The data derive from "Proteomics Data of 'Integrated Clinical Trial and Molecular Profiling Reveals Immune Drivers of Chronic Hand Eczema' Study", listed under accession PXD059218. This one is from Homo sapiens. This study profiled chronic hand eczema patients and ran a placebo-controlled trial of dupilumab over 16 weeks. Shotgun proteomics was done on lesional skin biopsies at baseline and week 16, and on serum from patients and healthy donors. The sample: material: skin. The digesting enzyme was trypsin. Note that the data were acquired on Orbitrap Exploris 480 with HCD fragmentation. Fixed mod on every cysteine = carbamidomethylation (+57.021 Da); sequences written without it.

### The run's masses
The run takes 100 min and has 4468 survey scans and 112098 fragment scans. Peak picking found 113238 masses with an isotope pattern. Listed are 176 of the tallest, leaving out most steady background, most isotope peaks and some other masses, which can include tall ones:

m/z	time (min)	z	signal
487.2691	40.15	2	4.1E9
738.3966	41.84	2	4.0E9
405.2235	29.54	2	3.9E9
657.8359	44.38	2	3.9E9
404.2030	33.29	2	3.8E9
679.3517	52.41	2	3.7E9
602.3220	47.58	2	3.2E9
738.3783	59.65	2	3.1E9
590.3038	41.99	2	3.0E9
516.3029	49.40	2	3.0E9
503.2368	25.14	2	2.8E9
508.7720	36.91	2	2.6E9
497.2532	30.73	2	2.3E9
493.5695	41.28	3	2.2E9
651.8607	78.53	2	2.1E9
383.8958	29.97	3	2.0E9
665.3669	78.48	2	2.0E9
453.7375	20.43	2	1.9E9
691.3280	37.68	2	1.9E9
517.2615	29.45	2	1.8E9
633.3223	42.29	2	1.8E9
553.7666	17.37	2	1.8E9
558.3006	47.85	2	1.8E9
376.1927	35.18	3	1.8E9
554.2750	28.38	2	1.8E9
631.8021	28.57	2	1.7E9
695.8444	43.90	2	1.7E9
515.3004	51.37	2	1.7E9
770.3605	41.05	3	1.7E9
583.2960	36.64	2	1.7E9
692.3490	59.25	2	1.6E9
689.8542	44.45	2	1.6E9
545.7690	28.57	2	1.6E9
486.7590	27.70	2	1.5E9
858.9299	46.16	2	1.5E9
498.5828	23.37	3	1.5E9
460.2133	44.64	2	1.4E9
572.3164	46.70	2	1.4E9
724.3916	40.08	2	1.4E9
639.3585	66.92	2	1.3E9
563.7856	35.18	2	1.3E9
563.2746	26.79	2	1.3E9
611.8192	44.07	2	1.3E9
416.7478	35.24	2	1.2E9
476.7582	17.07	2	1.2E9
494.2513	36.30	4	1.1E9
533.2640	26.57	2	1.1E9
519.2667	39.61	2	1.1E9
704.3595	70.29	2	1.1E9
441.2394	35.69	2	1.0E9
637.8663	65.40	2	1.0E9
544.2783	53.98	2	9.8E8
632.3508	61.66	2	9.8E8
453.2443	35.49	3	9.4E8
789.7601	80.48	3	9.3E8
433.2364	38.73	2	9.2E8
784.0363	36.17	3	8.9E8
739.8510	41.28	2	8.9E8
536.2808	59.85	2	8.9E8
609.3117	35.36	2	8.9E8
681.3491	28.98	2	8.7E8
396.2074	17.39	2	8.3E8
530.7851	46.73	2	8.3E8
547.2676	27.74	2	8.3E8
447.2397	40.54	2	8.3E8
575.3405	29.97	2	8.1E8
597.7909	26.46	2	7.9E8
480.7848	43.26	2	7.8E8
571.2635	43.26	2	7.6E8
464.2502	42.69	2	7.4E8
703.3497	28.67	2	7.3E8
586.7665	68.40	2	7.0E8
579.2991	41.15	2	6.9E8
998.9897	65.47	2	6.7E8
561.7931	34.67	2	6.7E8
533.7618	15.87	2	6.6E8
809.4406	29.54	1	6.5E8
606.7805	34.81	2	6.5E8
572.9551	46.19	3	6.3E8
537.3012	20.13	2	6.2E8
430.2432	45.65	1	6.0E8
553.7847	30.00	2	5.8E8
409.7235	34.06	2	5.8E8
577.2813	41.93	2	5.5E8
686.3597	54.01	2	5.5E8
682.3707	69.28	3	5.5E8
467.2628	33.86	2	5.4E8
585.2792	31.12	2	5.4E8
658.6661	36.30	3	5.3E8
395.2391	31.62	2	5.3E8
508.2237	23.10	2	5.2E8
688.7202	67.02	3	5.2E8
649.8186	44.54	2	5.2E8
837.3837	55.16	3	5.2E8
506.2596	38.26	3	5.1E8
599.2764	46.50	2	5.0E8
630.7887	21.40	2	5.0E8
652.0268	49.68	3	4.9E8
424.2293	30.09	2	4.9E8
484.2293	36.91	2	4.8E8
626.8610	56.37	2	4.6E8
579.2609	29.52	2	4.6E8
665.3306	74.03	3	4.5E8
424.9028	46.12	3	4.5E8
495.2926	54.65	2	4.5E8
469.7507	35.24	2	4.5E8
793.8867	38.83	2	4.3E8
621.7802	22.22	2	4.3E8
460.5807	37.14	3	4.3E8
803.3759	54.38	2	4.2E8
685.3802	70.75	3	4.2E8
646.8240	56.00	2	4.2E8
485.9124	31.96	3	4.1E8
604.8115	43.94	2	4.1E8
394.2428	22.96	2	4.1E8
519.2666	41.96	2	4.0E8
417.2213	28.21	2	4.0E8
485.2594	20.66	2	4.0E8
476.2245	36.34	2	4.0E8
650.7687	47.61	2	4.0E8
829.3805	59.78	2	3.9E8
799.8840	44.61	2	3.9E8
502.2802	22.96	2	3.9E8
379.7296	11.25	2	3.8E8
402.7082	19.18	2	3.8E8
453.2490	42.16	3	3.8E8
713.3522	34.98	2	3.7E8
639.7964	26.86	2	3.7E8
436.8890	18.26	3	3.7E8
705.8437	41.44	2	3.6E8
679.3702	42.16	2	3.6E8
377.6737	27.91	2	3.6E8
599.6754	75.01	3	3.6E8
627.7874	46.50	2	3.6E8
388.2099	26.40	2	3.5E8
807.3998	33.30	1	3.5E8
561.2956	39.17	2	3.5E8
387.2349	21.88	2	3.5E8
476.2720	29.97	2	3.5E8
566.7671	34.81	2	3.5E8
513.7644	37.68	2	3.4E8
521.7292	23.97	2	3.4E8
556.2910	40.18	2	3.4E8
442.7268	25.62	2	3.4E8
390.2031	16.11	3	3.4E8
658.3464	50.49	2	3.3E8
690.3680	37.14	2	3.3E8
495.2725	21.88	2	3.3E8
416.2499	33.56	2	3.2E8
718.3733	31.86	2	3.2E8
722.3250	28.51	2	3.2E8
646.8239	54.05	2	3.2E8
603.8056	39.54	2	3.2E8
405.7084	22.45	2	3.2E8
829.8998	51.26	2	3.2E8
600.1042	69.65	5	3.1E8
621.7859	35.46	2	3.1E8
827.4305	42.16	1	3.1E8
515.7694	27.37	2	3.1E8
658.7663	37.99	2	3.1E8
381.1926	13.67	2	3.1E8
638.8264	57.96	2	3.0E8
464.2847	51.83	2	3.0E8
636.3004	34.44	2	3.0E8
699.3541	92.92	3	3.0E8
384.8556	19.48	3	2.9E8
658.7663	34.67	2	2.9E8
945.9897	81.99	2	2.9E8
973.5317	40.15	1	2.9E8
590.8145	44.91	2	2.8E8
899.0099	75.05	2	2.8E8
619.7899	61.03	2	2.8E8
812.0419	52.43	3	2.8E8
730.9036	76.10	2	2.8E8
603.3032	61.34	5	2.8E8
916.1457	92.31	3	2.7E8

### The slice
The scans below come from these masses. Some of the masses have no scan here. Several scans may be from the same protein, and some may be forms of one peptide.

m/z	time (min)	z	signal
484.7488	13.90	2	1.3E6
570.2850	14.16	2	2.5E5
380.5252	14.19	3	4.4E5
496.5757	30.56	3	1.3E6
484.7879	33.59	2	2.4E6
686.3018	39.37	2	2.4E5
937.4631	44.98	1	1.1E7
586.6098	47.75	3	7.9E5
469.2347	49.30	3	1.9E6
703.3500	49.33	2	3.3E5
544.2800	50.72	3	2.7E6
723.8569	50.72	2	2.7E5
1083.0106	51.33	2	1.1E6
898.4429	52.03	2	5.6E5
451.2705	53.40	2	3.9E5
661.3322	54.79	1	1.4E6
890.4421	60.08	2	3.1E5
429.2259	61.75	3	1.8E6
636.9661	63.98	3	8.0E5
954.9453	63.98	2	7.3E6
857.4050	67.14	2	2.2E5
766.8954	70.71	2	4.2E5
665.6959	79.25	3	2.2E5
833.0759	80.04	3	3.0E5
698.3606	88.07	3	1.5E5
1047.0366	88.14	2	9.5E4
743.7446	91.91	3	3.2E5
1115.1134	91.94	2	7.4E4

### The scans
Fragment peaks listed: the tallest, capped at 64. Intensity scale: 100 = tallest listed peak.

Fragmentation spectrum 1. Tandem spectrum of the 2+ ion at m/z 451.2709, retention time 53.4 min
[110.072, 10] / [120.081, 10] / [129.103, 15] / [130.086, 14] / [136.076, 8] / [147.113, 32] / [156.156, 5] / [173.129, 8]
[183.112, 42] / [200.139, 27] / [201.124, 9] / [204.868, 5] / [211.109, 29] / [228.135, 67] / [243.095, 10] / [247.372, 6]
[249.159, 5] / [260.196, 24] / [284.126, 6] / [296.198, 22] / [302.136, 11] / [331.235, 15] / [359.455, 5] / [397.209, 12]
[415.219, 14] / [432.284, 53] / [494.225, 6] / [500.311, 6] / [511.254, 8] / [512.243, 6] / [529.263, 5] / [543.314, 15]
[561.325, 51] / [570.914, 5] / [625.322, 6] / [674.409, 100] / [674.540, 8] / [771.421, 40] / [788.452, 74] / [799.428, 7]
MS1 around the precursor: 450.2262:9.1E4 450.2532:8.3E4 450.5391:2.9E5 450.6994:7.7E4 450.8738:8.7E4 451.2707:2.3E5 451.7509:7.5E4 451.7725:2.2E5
Assignment: LNIETAIK
Posterior probability: 99%
Other possibilities: nothing close
Peak annotations:
ion	m/z
y(1)-H2O	129.103
y(1)-NH3	130.086
y(1)	147.113
a(2)	200.139
b(2)-NH3	211.109
b(2)	228.135
y(2)	260.196
internal-ETA-H2O	284.126
internal-ETA	302.136
y(3)	331.235
internal-IETA	415.219
y(4)	432.284
y(5)-H2O	543.314
y(5)	561.325
b(6)-NH3	625.322
y(6)	674.409
y(7)-NH3	771.421
y(7)	788.452

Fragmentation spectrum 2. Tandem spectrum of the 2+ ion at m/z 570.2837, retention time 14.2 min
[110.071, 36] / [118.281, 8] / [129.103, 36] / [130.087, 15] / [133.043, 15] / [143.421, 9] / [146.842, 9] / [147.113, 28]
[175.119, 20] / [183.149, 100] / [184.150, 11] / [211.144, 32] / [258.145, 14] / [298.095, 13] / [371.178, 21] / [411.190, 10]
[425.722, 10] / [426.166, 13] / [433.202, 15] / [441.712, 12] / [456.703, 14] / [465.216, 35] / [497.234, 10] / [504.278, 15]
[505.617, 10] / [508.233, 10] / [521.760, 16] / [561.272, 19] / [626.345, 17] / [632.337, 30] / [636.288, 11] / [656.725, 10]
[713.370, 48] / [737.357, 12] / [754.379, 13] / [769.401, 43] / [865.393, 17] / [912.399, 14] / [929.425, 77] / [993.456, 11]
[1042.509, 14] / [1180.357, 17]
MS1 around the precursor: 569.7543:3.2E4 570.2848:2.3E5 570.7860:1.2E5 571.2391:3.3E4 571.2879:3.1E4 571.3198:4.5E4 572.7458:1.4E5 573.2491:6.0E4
Assignment: PICHQTQQK
Posterior probability: 99%
Other possibilities: nothing close
Peak annotations:
ion	m/z
immonium H	110.071
y(1)-H2O	129.103
y(1)-NH3	130.087
immonium C(cam)	133.043
y(1)	147.113
a(2)	183.149
a(2) isotope	184.150
b(2)	211.144
y(2)-NH3	258.145
internal-CH	298.095
b(3)	371.178
b(7)++	433.202
y(7)-NH3++	456.703
y(7)++	465.216
b(8)++	497.234
y(4)	504.278
b(4)	508.233
y(8)++	521.760
y(5)	632.337
b(5)	636.288
y(6)	769.401
b(7)	865.393
y(7)-NH3	912.399
y(7)	929.425
b(8)	993.456
y(8)	1042.509

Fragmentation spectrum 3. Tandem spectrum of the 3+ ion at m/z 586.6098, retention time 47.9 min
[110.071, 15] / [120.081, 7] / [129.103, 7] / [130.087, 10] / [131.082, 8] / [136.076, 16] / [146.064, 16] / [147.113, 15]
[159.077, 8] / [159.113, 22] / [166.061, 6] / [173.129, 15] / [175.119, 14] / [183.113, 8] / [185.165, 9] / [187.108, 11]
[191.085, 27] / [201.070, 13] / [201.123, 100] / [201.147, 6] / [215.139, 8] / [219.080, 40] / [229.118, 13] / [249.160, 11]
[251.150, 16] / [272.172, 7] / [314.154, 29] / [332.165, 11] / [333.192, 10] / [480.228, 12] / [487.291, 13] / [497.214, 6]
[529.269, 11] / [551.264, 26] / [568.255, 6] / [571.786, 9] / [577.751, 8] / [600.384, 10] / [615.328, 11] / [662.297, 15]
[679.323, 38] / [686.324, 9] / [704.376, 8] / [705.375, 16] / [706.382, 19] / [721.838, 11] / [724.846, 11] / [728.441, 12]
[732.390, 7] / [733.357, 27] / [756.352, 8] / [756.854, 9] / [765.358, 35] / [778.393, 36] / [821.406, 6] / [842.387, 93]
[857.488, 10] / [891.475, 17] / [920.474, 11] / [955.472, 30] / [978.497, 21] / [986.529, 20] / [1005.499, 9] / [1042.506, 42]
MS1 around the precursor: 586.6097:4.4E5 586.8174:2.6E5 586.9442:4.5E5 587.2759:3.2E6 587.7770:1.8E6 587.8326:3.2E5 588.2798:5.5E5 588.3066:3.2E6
Assignment: DLSANDHNDDIM[Oxidation]LIR
Posterior probability: 99%
Other possibilities: nothing close
Peak annotations:
ion	m/z
immonium H	110.071
y(1)	175.119
a(2)	201.123
y(3)++	201.147
b(2)	229.118
y(9)++	571.786
y(11)++	686.324
y(12)++	721.838
y(13)-CH4SO++	733.357
y(13)-H2O++	756.352
y(13)-NH3++	756.854
y(13)++	765.358
y(7)	891.475
y(8)	1005.499

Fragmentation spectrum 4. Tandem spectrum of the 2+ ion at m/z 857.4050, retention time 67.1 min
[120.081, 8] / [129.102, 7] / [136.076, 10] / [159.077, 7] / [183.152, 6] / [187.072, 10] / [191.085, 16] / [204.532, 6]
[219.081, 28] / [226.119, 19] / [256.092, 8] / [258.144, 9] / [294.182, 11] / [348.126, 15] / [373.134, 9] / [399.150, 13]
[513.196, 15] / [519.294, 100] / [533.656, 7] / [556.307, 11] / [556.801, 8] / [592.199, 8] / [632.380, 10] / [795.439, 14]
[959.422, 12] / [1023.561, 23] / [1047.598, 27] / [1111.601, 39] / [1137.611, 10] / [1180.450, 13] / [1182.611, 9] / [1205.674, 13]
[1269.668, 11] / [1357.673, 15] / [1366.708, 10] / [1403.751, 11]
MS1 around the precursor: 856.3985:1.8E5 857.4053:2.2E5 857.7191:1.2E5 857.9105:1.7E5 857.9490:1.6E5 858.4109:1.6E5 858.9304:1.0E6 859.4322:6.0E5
Assignment: M[Oxidation]AEDEVEVYIPQFK
Posterior probability: 99%
Other possibilities: nothing close
Peak annotations:
ion	m/z
immonium F	120.081
y(1)-H2O	129.102
immonium Y	136.076
a(2)	191.085
b(2)	219.081
internal-PQ	226.119
y(2)	294.182
b(3)	348.126
b(4)-CH4SO	399.150
y(4)	519.294
b(5)	592.199
y(5)	632.380
y(6)	795.439
y(8)	1023.561
y(11)	1366.708

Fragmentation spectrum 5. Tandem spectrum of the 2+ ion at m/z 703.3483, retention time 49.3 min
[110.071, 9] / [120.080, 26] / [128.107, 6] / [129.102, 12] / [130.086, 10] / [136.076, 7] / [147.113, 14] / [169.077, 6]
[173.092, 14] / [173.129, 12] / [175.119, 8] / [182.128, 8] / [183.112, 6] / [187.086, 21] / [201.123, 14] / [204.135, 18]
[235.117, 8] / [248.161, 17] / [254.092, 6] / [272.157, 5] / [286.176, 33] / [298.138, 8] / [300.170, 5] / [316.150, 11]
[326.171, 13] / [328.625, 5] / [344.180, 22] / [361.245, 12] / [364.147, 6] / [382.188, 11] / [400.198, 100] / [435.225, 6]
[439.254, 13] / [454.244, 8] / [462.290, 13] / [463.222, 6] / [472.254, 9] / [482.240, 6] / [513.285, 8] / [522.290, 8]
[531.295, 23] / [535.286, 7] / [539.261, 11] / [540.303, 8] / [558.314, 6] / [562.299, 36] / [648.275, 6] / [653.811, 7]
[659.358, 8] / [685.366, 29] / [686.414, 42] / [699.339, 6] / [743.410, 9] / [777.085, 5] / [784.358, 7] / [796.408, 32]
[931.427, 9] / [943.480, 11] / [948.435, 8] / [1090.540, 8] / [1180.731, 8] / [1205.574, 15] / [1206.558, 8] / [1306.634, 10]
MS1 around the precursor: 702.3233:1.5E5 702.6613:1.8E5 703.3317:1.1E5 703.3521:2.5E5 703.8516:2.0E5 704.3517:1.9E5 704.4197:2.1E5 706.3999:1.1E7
Assignment: VTDFFPHPGFNK
Posterior probability: 99%
Other possibilities: nothing close
Peak annotations:
ion	m/z
immonium H	110.071
immonium F	120.080
y(1)-H2O	129.102
y(1)-NH3	130.086
y(1)	147.113
a(2)	173.129
b(2)-H2O	183.112
b(2)	201.123
b(3)-H2O	298.138
b(3)	316.150
internal-FPH	382.188
a(4)	435.225
b(4)	463.222
y(5)	562.299
y(11)++	653.811
y(7)	796.408
y(8)	943.480
y(9)	1090.540
y(10)	1205.574
y(11)	1306.634

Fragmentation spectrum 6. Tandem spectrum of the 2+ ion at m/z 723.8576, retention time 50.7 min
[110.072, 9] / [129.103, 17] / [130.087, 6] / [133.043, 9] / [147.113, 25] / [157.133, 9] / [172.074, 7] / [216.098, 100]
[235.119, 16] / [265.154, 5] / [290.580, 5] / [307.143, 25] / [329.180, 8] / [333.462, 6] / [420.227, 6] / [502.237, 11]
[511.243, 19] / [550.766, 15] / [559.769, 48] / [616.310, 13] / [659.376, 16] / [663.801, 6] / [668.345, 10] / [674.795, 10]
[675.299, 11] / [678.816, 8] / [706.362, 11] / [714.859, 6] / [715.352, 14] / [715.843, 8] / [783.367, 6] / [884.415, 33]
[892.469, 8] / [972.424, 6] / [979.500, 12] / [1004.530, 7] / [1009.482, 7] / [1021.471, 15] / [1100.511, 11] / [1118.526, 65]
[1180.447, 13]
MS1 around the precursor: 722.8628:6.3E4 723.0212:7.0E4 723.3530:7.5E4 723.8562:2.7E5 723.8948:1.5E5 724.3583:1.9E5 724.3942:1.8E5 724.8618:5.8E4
Assignment: TNLPHTDFTLCK
Posterior probability: 99%
Other possibilities: nothing close
Peak annotations:
ion	m/z
immonium H	110.072
y(1)-H2O	129.103
y(1)-NH3	130.087
immonium C(cam)	133.043
y(1)	147.113
b(2)	216.098
internal-PH	235.119
y(2)	307.143
b(3)	329.180
y(3)	420.227
y(8)-H2O++	502.237
y(8)++	511.243
y(9)-H2O++	550.766
y(9)++	559.769
y(10)++	616.310
y(5)	668.345
precursor-H2O++	714.859
precursor-NH3++	715.352
y(6)	783.367
y(7)	884.415
b(9)-H2O	1009.482
y(8)	1021.471
y(9)-H2O	1100.511
y(9)	1118.526

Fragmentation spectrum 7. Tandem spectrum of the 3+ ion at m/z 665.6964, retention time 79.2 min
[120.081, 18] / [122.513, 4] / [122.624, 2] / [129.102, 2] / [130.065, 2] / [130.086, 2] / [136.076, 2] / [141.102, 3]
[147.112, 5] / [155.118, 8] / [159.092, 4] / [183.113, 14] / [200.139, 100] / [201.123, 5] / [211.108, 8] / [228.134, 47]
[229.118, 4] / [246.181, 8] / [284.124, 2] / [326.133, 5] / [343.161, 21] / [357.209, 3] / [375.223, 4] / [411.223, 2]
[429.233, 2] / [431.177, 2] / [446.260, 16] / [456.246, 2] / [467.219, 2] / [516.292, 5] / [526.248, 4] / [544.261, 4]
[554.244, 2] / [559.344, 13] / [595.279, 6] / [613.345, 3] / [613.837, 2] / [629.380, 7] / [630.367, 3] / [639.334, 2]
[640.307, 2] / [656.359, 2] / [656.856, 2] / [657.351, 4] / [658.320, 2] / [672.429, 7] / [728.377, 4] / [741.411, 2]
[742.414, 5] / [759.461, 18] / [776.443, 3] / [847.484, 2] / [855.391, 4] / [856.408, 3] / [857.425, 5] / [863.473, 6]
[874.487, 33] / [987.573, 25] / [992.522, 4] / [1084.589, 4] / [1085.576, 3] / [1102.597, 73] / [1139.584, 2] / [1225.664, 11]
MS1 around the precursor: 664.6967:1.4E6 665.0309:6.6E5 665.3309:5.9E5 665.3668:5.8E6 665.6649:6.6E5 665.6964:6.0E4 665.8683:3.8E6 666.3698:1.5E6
Assignment: none found
A peptide near this m/z would explain some peaks: NLDLDSIIAEVK (2+, m/z 665.37): y(1) 147.112, b(2) 228.134, y(2) 246.181, b(3) 343.161, y(3) 375.223, y(4) 446.260, b(4) 456.246, y(5) 559.344, y(6) 672.429, y(7) 759.461, y(8) 874.487, y(9) 987.573, y(10) 1102.597

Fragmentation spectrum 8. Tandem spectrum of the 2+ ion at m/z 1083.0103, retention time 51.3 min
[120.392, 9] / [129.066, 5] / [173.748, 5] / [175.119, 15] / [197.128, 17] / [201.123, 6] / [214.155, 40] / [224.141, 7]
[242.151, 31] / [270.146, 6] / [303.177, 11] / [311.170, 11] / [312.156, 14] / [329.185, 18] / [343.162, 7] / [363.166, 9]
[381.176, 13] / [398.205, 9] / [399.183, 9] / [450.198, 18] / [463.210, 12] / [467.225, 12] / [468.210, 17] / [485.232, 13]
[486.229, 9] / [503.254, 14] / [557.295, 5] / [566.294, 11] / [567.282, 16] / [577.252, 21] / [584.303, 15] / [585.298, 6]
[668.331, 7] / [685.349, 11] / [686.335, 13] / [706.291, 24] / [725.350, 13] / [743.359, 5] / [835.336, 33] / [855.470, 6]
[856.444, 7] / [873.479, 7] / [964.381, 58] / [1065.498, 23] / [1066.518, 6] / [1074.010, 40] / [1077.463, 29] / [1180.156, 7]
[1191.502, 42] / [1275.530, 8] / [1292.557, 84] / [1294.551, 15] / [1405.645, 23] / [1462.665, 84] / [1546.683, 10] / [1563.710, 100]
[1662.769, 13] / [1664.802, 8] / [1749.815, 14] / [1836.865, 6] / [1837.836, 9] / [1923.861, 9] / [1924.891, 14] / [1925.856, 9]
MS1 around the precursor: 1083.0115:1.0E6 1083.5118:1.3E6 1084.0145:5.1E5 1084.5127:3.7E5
Assignment: QLSSSVTGLTNIEEENCQR
Posterior probability: 99%
Other possibilities: nothing close
Peak annotations:
ion	m/z
y(1)	175.119
internal-LS	201.123
a(2)	214.155
b(2)-H2O	224.141
b(2)	242.151
y(2)	303.177
b(3)-H2O	311.170
b(3)-NH3	312.156
b(3)	329.185
b(4)-H2O	398.205
b(4)-NH3	399.183
y(3)	463.210
b(5)-H2O	485.232
b(5)	503.254
y(4)	577.252
b(6)-H2O	584.303
b(6)-NH3	585.298
b(7)-H2O	685.349
b(7)-NH3	686.335
y(5)	706.291
b(8)-NH3	743.359
y(6)	835.336
b(9)-H2O	855.470
b(9)-NH3	856.444
b(9)	873.479
y(7)	964.381
precursor-H2O++	1074.010
y(8)	1077.463
y(9)	1191.502
y(10)-NH3	1275.530
y(10)	1292.557
y(11)	1405.645
y(12)	1462.665
y(13)-NH3	1546.683
y(13)	1563.710
y(14)	1662.769
y(15)	1749.815
y(16)	1836.865
y(17)	1923.861

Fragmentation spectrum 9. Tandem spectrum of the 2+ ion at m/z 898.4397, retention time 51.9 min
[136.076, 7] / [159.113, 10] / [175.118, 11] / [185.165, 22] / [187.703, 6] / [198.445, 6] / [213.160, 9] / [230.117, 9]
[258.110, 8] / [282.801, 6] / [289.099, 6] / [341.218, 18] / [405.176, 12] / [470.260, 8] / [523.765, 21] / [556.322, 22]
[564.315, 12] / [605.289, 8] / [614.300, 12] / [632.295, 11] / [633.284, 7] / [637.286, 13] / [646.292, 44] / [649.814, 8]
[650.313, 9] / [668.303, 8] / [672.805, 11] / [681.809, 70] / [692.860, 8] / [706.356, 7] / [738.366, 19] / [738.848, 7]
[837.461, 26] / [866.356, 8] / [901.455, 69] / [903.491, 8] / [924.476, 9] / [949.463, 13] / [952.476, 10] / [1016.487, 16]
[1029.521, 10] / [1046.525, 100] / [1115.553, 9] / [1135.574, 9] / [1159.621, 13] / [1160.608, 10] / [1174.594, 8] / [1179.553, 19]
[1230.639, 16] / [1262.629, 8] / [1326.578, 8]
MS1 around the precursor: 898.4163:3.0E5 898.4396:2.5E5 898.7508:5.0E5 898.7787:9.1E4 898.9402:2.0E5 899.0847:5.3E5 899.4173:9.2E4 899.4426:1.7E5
Assignment: IVQEFYDPM[Oxidation]TPVNAR
Posterior probability: 99%
Other possibilities: nothing close
Peak annotations:
ion	m/z
immonium Y	136.076
y(1)	175.118
a(2)	185.165
b(2)	213.160
b(3)	341.218
internal-QEF	405.176
b(4)	470.260
y(5)	556.322
y(8)-CH4SO	837.461
y(8)	901.455
y(9)	1016.487
y(10)-CH4SO	1115.553
y(10)	1179.553

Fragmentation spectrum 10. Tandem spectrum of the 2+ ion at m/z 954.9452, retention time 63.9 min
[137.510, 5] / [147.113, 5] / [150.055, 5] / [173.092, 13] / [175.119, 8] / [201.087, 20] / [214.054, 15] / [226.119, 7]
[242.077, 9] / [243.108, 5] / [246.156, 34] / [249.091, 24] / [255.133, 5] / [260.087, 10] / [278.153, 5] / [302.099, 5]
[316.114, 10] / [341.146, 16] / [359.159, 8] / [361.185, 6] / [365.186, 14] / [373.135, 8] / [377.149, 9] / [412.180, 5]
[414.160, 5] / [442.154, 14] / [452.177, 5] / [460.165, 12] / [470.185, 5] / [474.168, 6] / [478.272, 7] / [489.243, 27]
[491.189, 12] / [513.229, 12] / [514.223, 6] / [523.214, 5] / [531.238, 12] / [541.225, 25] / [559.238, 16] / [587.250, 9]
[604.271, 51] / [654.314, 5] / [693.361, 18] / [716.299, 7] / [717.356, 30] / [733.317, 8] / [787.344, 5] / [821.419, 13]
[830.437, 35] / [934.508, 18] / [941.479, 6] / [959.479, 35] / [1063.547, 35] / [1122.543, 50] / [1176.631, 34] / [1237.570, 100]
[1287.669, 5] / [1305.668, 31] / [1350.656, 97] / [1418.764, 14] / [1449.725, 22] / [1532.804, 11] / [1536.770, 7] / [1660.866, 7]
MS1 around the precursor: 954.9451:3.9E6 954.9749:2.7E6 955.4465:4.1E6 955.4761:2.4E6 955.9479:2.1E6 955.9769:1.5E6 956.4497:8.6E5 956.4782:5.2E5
Assignment: AEDGSVIDYELIDQDAR
Posterior probability: 99%
Other possibilities: nothing close
Peak annotations:
ion	m/z
a(2)	173.092
y(1)	175.119
b(2)	201.087
internal-DGS-H2O	242.077
y(2)	246.156
internal-DGS	260.087
internal-EDG	302.099
b(3)	316.114
internal-DGSV	359.159
y(3)	361.185
b(4)	373.135
b(5)-H2O	442.154
b(5)	460.165
y(4)	489.243
a(6)	531.238
b(6)-H2O	541.225
b(6)	559.238
y(5)	604.271
b(7)-H2O	654.314
y(6)	717.356
b(8)	787.344
y(7)	830.437
y(8)	959.479
y(9)	1122.543
y(10)	1237.570
y(11)	1350.656
y(12)	1449.725
Probably co-isolated: TM[Oxidation]QNLEIELQSQLSMK (2+, m/z 954.97): y(1) 147.113, b(2) 249.091, y(2) 278.153, y(3) 365.186, b(3) 377.149, y(4) 478.272, b(4) 491.189, y(6) 693.361, b(6) 733.317, y(7) 821.419, y(8) 934.508, y(9) 1063.547, y(10) 1176.631, y(11) 1305.668, y(12) 1418.764, y(13) 1532.804, y(14) 1660.866

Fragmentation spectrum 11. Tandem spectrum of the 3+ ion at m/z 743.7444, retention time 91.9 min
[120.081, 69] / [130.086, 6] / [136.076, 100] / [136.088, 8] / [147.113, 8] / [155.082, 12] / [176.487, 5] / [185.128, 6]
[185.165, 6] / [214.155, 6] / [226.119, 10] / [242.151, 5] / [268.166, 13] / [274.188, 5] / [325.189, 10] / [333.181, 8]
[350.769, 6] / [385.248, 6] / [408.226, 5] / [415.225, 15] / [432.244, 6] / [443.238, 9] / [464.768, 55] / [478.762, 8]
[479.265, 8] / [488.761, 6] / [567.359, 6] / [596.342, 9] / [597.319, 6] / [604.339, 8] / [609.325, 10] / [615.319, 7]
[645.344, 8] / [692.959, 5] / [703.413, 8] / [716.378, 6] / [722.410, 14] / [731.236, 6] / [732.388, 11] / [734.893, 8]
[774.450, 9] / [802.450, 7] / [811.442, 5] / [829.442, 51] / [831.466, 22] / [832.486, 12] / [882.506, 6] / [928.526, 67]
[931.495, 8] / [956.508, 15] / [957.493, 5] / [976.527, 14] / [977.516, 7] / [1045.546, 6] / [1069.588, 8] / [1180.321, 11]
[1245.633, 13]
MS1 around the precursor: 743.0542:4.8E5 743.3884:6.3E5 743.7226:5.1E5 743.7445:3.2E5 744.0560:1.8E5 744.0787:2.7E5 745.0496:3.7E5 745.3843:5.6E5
Assignment: LAPDPSLVIYAIFPSGGVVADK
Posterior probability: 90%
Other possibilities: nothing close
Peak annotations:
ion	m/z
immonium F	120.081
y(1)-NH3	130.086
immonium Y	136.076
y(1)	147.113
b(2)	185.128
y(3)	333.181
y(9)++	415.225
y(4)	432.244
y(10)++	488.761
internal-PDPSLV	609.325
y(8)	732.388
y(9)-H2O	811.442
y(9)	829.442
y(10)	976.527
b(10)	1069.588

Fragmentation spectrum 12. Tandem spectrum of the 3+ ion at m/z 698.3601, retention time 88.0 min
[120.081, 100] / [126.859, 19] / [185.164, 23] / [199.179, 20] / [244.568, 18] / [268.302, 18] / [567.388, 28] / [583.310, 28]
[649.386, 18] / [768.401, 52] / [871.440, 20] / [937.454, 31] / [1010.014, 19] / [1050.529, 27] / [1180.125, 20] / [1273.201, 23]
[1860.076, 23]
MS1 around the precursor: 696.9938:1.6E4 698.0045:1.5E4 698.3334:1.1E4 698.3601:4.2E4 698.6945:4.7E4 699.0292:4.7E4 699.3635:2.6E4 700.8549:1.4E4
Assignment: EPAPDSGLLGLFQGQNSLLH
Posterior probability: 60%
Other possibilities: nothing close
Peak annotations:
ion	m/z
immonium F	120.081
y(5)	583.310
y(7)	768.401
b(10)	937.454
b(11)	1050.529

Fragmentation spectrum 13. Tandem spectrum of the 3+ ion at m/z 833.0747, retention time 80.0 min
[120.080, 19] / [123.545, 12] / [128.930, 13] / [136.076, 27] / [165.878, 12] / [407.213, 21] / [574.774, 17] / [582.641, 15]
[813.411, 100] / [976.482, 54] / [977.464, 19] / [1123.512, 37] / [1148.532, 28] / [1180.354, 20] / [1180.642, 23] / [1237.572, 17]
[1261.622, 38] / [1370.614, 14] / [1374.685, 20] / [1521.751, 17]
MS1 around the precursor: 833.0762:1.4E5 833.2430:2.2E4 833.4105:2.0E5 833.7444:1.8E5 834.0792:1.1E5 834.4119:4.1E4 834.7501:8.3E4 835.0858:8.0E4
Assignment: GFIDLHSYSQLLM[Oxidation]YPYGYSVK
Posterior probability: 90%
Other possibilities: nothing close
Peak annotations:
ion	m/z
immonium F	120.080
immonium Y	136.076
y(7)++	407.213
b(10)++	574.774
y(7)	813.411
y(8)	976.482
y(9)	1123.512
b(10)	1148.532
b(11)	1261.622
b(12)	1374.685
b(13)	1521.751

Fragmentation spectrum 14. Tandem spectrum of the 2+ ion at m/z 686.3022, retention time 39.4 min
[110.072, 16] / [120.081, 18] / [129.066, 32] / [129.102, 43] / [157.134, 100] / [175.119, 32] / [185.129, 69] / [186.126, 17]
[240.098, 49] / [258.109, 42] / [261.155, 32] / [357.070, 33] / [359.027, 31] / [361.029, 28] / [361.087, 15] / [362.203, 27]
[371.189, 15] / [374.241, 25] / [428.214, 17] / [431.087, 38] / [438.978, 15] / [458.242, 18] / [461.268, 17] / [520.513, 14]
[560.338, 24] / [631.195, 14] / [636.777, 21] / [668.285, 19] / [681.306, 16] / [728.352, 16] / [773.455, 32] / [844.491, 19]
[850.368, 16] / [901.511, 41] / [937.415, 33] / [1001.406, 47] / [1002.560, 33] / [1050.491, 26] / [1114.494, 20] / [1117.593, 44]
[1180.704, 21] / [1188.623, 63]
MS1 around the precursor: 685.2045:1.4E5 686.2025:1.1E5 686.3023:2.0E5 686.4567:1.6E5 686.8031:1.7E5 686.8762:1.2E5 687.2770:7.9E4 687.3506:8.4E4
Assignment: EQLSDM[Oxidation]M[Oxidation]MINK
Posterior probability: 35%
Other possibilities: EQLSDM[Oxidation]MM[Oxidation]INK (prob. 30%); EQLSDMM[Oxidation]M[Oxidation]INK (prob. 25%)
Peak annotations for the first candidate:
ion	m/z
y(1)-H2O	129.102
b(2)-H2O	240.098
b(2)	258.109
y(2)	261.155
b(3)	371.189
y(3)	374.241
y(8)-CH4SO	937.415
y(8)	1001.406
y(9)-CH4SO	1050.491
y(9)	1114.494
Probably co-isolated: AIADTGANVVVTGGK (2+, m/z 686.88): b(2) 185.129, y(4) 362.203, y(5) 461.268, y(6) 560.338, y(8) 773.455, y(9) 844.491, y(10) 901.511, y(11) 1002.560, y(13) 1188.623

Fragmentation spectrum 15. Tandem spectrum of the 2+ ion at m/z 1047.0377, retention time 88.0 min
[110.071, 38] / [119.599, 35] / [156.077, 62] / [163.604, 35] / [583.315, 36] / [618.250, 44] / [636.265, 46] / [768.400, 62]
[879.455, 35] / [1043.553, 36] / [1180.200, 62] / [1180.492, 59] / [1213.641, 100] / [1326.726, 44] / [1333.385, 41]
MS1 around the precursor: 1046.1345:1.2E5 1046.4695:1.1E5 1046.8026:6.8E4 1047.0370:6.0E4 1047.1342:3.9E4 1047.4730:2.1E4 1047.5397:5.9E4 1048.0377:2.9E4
Assignment: EPAPDSGLLGLFQGQNSLLH
Posterior probability: 90%
Other possibilities: nothing close
Peak annotations:
ion	m/z
immonium H	110.071
y(1)	156.077
y(5)	583.315
b(7)-H2O	636.265
y(7)	768.400
y(11)	1213.641
y(12)	1326.726

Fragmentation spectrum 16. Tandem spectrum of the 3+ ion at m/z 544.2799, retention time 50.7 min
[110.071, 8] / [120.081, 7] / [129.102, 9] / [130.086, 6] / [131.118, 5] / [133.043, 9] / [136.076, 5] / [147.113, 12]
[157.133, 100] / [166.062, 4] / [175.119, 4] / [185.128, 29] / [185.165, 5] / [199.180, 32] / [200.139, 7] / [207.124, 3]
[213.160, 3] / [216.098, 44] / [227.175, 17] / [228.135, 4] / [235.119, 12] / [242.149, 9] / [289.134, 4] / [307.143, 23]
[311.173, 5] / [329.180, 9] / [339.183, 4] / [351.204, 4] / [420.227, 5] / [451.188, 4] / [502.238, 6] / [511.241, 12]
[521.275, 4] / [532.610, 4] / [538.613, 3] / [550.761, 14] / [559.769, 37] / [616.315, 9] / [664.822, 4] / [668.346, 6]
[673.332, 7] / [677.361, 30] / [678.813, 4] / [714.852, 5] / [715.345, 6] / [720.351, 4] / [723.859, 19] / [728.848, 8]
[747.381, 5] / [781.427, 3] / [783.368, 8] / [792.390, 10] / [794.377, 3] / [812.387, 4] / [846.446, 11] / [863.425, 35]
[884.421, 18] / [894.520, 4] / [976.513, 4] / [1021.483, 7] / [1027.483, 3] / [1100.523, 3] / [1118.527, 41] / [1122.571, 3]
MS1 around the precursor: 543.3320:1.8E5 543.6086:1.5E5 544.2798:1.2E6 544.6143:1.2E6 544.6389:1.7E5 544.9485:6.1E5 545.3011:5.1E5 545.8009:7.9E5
Relative to scan 6, the neutral mass is about 184.12 Da heavier. The two peak together, so the shorter may have broken off the longer in the ion source. The peaks in common include scan 6's y(5), y(6), y(7), y(8), y(8)++, y(9), y(9)++ and y(10)++.
Assignment: ALTNLPHTDFTLCK
Posterior probability: 99%
Other possibilities: nothing close
Peak annotations:
ion	m/z
immonium H	110.071
immonium F	120.081
y(1)-H2O	129.102
y(1)-NH3	130.086
immonium C(cam)	133.043
y(1)	147.113
a(2)	157.133
b(2)	185.128
internal-NL-CO	200.139
internal-PH-CO	207.124
internal-TN	216.098
internal-NL	228.135
internal-PH	235.119
y(2)-H2O	289.134
y(2)	307.143
internal-LTN-H2O	311.173
internal-LTN	329.180
y(3)	420.227
y(8)-H2O++	502.238
y(8)++	511.241
y(4)	521.275
y(9)-H2O++	550.761
y(9)++	559.769
y(10)++	616.315
y(11)-NH3++	664.822
y(5)	668.346
y(11)++	673.332
y(12)-H2O++	714.852
y(12)-NH3++	715.345
y(12)++	723.859
y(6)	783.368
y(7)	884.421
y(8)	1021.483
y(9)-H2O	1100.523
y(9)	1118.527

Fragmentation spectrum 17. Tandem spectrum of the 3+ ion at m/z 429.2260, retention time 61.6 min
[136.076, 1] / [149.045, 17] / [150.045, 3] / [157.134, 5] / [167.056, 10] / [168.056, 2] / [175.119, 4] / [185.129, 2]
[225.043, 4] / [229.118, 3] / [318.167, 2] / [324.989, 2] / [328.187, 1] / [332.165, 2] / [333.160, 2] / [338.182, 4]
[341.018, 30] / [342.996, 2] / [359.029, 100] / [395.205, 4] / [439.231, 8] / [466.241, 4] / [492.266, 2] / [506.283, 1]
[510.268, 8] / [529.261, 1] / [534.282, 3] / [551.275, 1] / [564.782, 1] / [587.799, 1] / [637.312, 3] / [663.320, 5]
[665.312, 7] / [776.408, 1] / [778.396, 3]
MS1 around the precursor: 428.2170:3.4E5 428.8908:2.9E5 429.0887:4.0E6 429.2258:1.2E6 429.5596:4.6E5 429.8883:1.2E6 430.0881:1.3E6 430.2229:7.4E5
Assignment: VRELELVYAR with a potassium ion in place of a proton (+37.956 Da); the site is not settled
Posterior probability: 30%
Other possibilities: nothing close
Peak annotations:
ion	m/z
immonium Y	136.076
y(1)	175.119
b(5)++	333.160
b(7)++	439.231
a(5)	637.312
b(5)	665.312
b(6)	778.396

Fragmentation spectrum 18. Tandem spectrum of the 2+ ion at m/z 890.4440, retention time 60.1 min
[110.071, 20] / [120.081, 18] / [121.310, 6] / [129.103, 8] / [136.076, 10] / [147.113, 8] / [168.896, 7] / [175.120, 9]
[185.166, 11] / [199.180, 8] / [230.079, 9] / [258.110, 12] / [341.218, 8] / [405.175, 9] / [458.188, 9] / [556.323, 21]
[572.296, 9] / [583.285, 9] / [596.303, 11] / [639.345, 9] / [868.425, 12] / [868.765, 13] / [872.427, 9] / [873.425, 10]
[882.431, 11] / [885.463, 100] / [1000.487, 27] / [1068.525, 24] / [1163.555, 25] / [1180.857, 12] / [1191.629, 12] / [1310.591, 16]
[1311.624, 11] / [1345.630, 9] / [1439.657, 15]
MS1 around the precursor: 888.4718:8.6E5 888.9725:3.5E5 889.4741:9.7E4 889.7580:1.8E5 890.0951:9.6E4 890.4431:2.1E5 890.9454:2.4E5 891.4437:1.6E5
Against scan 9, the neutral mass is about 15.99 Da lighter. Recurring here: scan 9's b(3), y(1) and y(5). Moved by the same mass: scan 9's y(8) to 885.463, y(9) to 1000.487, y(10) to 1163.555.
Assignment: IVQEFYDPMTPVNAR
Posterior probability: 90%
Other possibilities: nothing close
Peak annotations:
ion	m/z
immonium F	120.081
immonium Y	136.076
y(1)	175.120
a(2)	185.166
internal-QE	258.110
b(3)	341.218
internal-QEF	405.175
y(5)	556.323
y(6)-H2O	639.345
y(8)-NH3	868.425
y(8)	885.463
y(9)	1000.487
y(10)	1163.555
y(12)	1439.657

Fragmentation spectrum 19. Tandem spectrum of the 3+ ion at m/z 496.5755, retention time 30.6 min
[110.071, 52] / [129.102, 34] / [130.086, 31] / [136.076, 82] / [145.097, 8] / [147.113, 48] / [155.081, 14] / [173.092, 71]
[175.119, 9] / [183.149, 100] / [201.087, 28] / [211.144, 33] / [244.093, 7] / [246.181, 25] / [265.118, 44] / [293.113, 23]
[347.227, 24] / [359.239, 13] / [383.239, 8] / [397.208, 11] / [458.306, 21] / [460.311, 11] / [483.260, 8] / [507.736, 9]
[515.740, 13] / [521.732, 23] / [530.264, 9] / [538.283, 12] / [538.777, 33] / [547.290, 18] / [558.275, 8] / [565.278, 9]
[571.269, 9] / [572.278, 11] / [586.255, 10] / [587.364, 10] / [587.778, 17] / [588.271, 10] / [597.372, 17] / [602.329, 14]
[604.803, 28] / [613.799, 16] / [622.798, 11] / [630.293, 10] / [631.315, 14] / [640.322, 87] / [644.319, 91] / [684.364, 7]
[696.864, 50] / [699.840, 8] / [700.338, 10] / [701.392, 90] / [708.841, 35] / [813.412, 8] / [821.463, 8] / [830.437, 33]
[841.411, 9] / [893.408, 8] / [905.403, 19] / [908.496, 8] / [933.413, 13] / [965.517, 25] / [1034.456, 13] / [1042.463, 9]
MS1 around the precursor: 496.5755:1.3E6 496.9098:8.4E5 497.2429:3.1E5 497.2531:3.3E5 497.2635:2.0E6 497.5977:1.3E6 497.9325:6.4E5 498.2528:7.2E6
Assignment: AELDREDFEHVK
Posterior probability: 99%
Other possibilities: nothing close
Peak annotations:
ion	m/z
immonium H	110.071
y(1)-H2O	129.102
y(1)-NH3	130.086
y(1)	147.113
a(2)	173.092
b(2)	201.087
y(2)	246.181
y(3)	383.239
y(8)++	530.264
y(9)++	587.778
y(10)++	644.319
y(11)-H2O++	699.840
y(11)-H2O++ isotope	700.338
y(11)++	708.841
Probably co-isolated: YENEVALR (2+, m/z 497.25): y(1) 175.119, b(2) 293.113, y(3) 359.239, y(4) 458.306, y(6) 701.392, y(7) 830.437

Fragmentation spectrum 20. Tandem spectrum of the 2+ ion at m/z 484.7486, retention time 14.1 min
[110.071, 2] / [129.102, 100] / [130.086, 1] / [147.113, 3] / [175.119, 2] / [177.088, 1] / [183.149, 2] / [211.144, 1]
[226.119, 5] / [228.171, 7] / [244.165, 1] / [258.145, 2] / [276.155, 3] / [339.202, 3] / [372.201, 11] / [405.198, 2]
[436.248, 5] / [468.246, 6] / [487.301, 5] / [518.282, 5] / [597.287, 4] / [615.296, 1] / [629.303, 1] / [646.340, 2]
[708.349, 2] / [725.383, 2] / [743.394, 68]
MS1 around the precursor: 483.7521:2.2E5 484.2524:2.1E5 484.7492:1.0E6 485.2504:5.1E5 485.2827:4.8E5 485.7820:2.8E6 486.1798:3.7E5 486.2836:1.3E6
Assignment: unknown

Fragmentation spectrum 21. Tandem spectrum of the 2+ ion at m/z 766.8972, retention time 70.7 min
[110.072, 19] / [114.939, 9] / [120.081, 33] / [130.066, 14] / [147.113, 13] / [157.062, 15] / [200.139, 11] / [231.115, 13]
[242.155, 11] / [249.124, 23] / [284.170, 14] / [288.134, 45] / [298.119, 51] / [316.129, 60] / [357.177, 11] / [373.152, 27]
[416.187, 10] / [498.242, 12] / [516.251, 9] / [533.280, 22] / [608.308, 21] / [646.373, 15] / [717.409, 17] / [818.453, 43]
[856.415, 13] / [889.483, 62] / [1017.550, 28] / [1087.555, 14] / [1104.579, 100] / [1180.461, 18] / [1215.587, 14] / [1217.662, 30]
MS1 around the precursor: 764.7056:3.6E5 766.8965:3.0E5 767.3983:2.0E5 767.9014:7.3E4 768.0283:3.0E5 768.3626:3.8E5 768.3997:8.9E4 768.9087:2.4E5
Assignment: EWISQATAIWTAR
Posterior probability: 99%
Other possibilities: nothing close
Peak annotations:
ion	m/z
a(2)	288.134
b(2)-H2O	298.119
b(2)	316.129
b(4)-H2O	498.242
b(4)	516.251
y(4)	533.280
y(5)	646.373
y(6)	717.409
y(7)	818.453
y(8)	889.483
y(9)	1017.550
y(10)-NH3	1087.555
y(10)	1104.579
y(11)	1217.662

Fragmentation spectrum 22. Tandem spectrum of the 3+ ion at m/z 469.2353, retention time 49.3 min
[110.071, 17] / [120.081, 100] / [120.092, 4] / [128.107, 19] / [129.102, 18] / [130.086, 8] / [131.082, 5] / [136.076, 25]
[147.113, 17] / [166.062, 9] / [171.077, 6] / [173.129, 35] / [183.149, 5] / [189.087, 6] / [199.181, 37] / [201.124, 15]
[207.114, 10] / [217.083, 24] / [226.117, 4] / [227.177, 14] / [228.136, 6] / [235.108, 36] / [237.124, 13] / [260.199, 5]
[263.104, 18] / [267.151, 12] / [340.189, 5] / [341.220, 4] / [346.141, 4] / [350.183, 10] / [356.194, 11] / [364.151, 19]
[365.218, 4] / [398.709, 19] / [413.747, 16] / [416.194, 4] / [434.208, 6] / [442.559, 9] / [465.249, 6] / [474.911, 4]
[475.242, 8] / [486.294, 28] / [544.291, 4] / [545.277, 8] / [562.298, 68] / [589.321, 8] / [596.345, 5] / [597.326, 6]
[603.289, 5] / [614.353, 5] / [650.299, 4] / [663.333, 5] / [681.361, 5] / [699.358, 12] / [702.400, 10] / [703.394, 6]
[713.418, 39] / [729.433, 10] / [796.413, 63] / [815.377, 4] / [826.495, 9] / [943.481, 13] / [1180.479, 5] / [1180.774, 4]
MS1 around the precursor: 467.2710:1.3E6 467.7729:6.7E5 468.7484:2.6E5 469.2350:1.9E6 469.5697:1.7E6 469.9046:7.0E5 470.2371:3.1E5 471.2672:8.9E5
Same neutral mass as scan 5, at another charge and at about the same time. Shared peaks include scan 5's b(2), y(1), y(5), y(7) and y(8).
Assignment: VTDFFPHPGFNK
Posterior probability: 99%
Other possibilities: nothing close
Peak annotations:
ion	m/z
immonium H	110.071
immonium F	120.081
y(1)-H2O	129.102
y(1)-NH3	130.086
y(2)++	131.082
y(1)	147.113
a(2)	173.129
internal-TD-CO	189.087
b(2)	201.124
internal-TD	217.083
internal-DF-CO	235.108
internal-DF	263.104
internal-TDF-H2O	346.141
y(6)++	350.183
internal-TDF	364.151
y(7)++	398.709
internal-PGFN	416.194
y(4)	465.249
y(5)-NH3	545.277
y(5)	562.298
y(10)++	603.289
y(6)	699.358
y(7)	796.413
y(8)	943.481

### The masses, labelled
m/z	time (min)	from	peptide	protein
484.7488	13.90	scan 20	unlabelled	-
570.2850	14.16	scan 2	PICHQTQQK	LORICRIN
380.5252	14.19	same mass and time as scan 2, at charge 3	PICHQTQQK	LORICRIN
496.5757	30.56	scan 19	AELDREDFEHVK	CDH1
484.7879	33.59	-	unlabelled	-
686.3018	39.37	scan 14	EQLSDM[Oxidation]M[Oxidation]MINK (site uncertain)	IQGAP1
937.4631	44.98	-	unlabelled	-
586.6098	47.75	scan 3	DLSANDHNDDIM[Oxidation]LIR	KLK9
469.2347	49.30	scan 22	VTDFFPHPGFNK	KLK9
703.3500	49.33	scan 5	VTDFFPHPGFNK	KLK9
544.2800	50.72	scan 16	ALTNLPHTDFTLCK	EIF3K
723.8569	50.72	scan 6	TNLPHTDFTLCK	EIF3K
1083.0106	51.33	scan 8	QLSSSVTGLTNIEEENCQR	IQGAP1
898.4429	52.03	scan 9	IVQEFYDPM[Oxidation]TPVNAR	CLDN1
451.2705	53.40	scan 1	LNIETAIK	ANXA2 (or a close relative)
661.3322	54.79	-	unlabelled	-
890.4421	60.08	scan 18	IVQEFYDPMTPVNAR	CLDN1
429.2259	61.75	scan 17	VRELELVYAR plus a potassium ion in place of a proton (+37.956 Da), site not determined (only a guess)	MVP, if the peptide is right
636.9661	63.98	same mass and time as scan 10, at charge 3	AEDGSVIDYELIDQDAR	ANXA2
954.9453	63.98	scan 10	AEDGSVIDYELIDQDAR	ANXA2
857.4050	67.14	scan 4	M[Oxidation]AEDEVEVYIPQFK	SERPINB2
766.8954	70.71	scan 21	EWISQATAIWTAR	CPA4
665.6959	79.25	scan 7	unlabelled	-
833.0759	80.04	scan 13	GFIDLHSYSQLLM[Oxidation]YPYGYSVK	CPA4
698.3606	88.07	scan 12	EPAPDSGLLGLFQGQNSLLH (uncertain)	ISOC2, if the peptide is right
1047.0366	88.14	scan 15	EPAPDSGLLGLFQGQNSLLH	ISOC2
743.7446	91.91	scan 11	LAPDPSLVIYAIFPSGGVVADK	A2ML1
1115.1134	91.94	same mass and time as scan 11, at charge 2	LAPDPSLVIYAIFPSGGVVADK	A2ML1

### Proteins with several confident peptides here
- Scans 1 and 10: 2 peptides of Annexin A2 (ANXA2, P07355). These scans cover residues 40-47 and 180-196 of its 339 residues. 1 of the peptides could also come from a close relative.
- Scans 3, 5 and 22: 2 peptides of Kallikrein-9 (KLK9, Q9UKQ9). These scans cover residues 90-116 of its 250 residues.
- Scans 6 and 16: 2 peptides of Eukaryotic translation initiation factor 3 subunit K (EIF3K, Q9UBQ5). These scans cover residues 73-86 of its 218 residues.
- Scans 8 and 14: 2 peptides of Ras GTPase-activating-like protein IQGAP1 (IQGAP1, P46940). These scans cover residues 478-496 and 943-953 of its 1657 residues.
- Scans 13 and 21: 2 peptides of Carboxypeptidase A4 (CPA4, Q9UI42). These scans cover residues 184-196 and 303-323 of its 421 residues.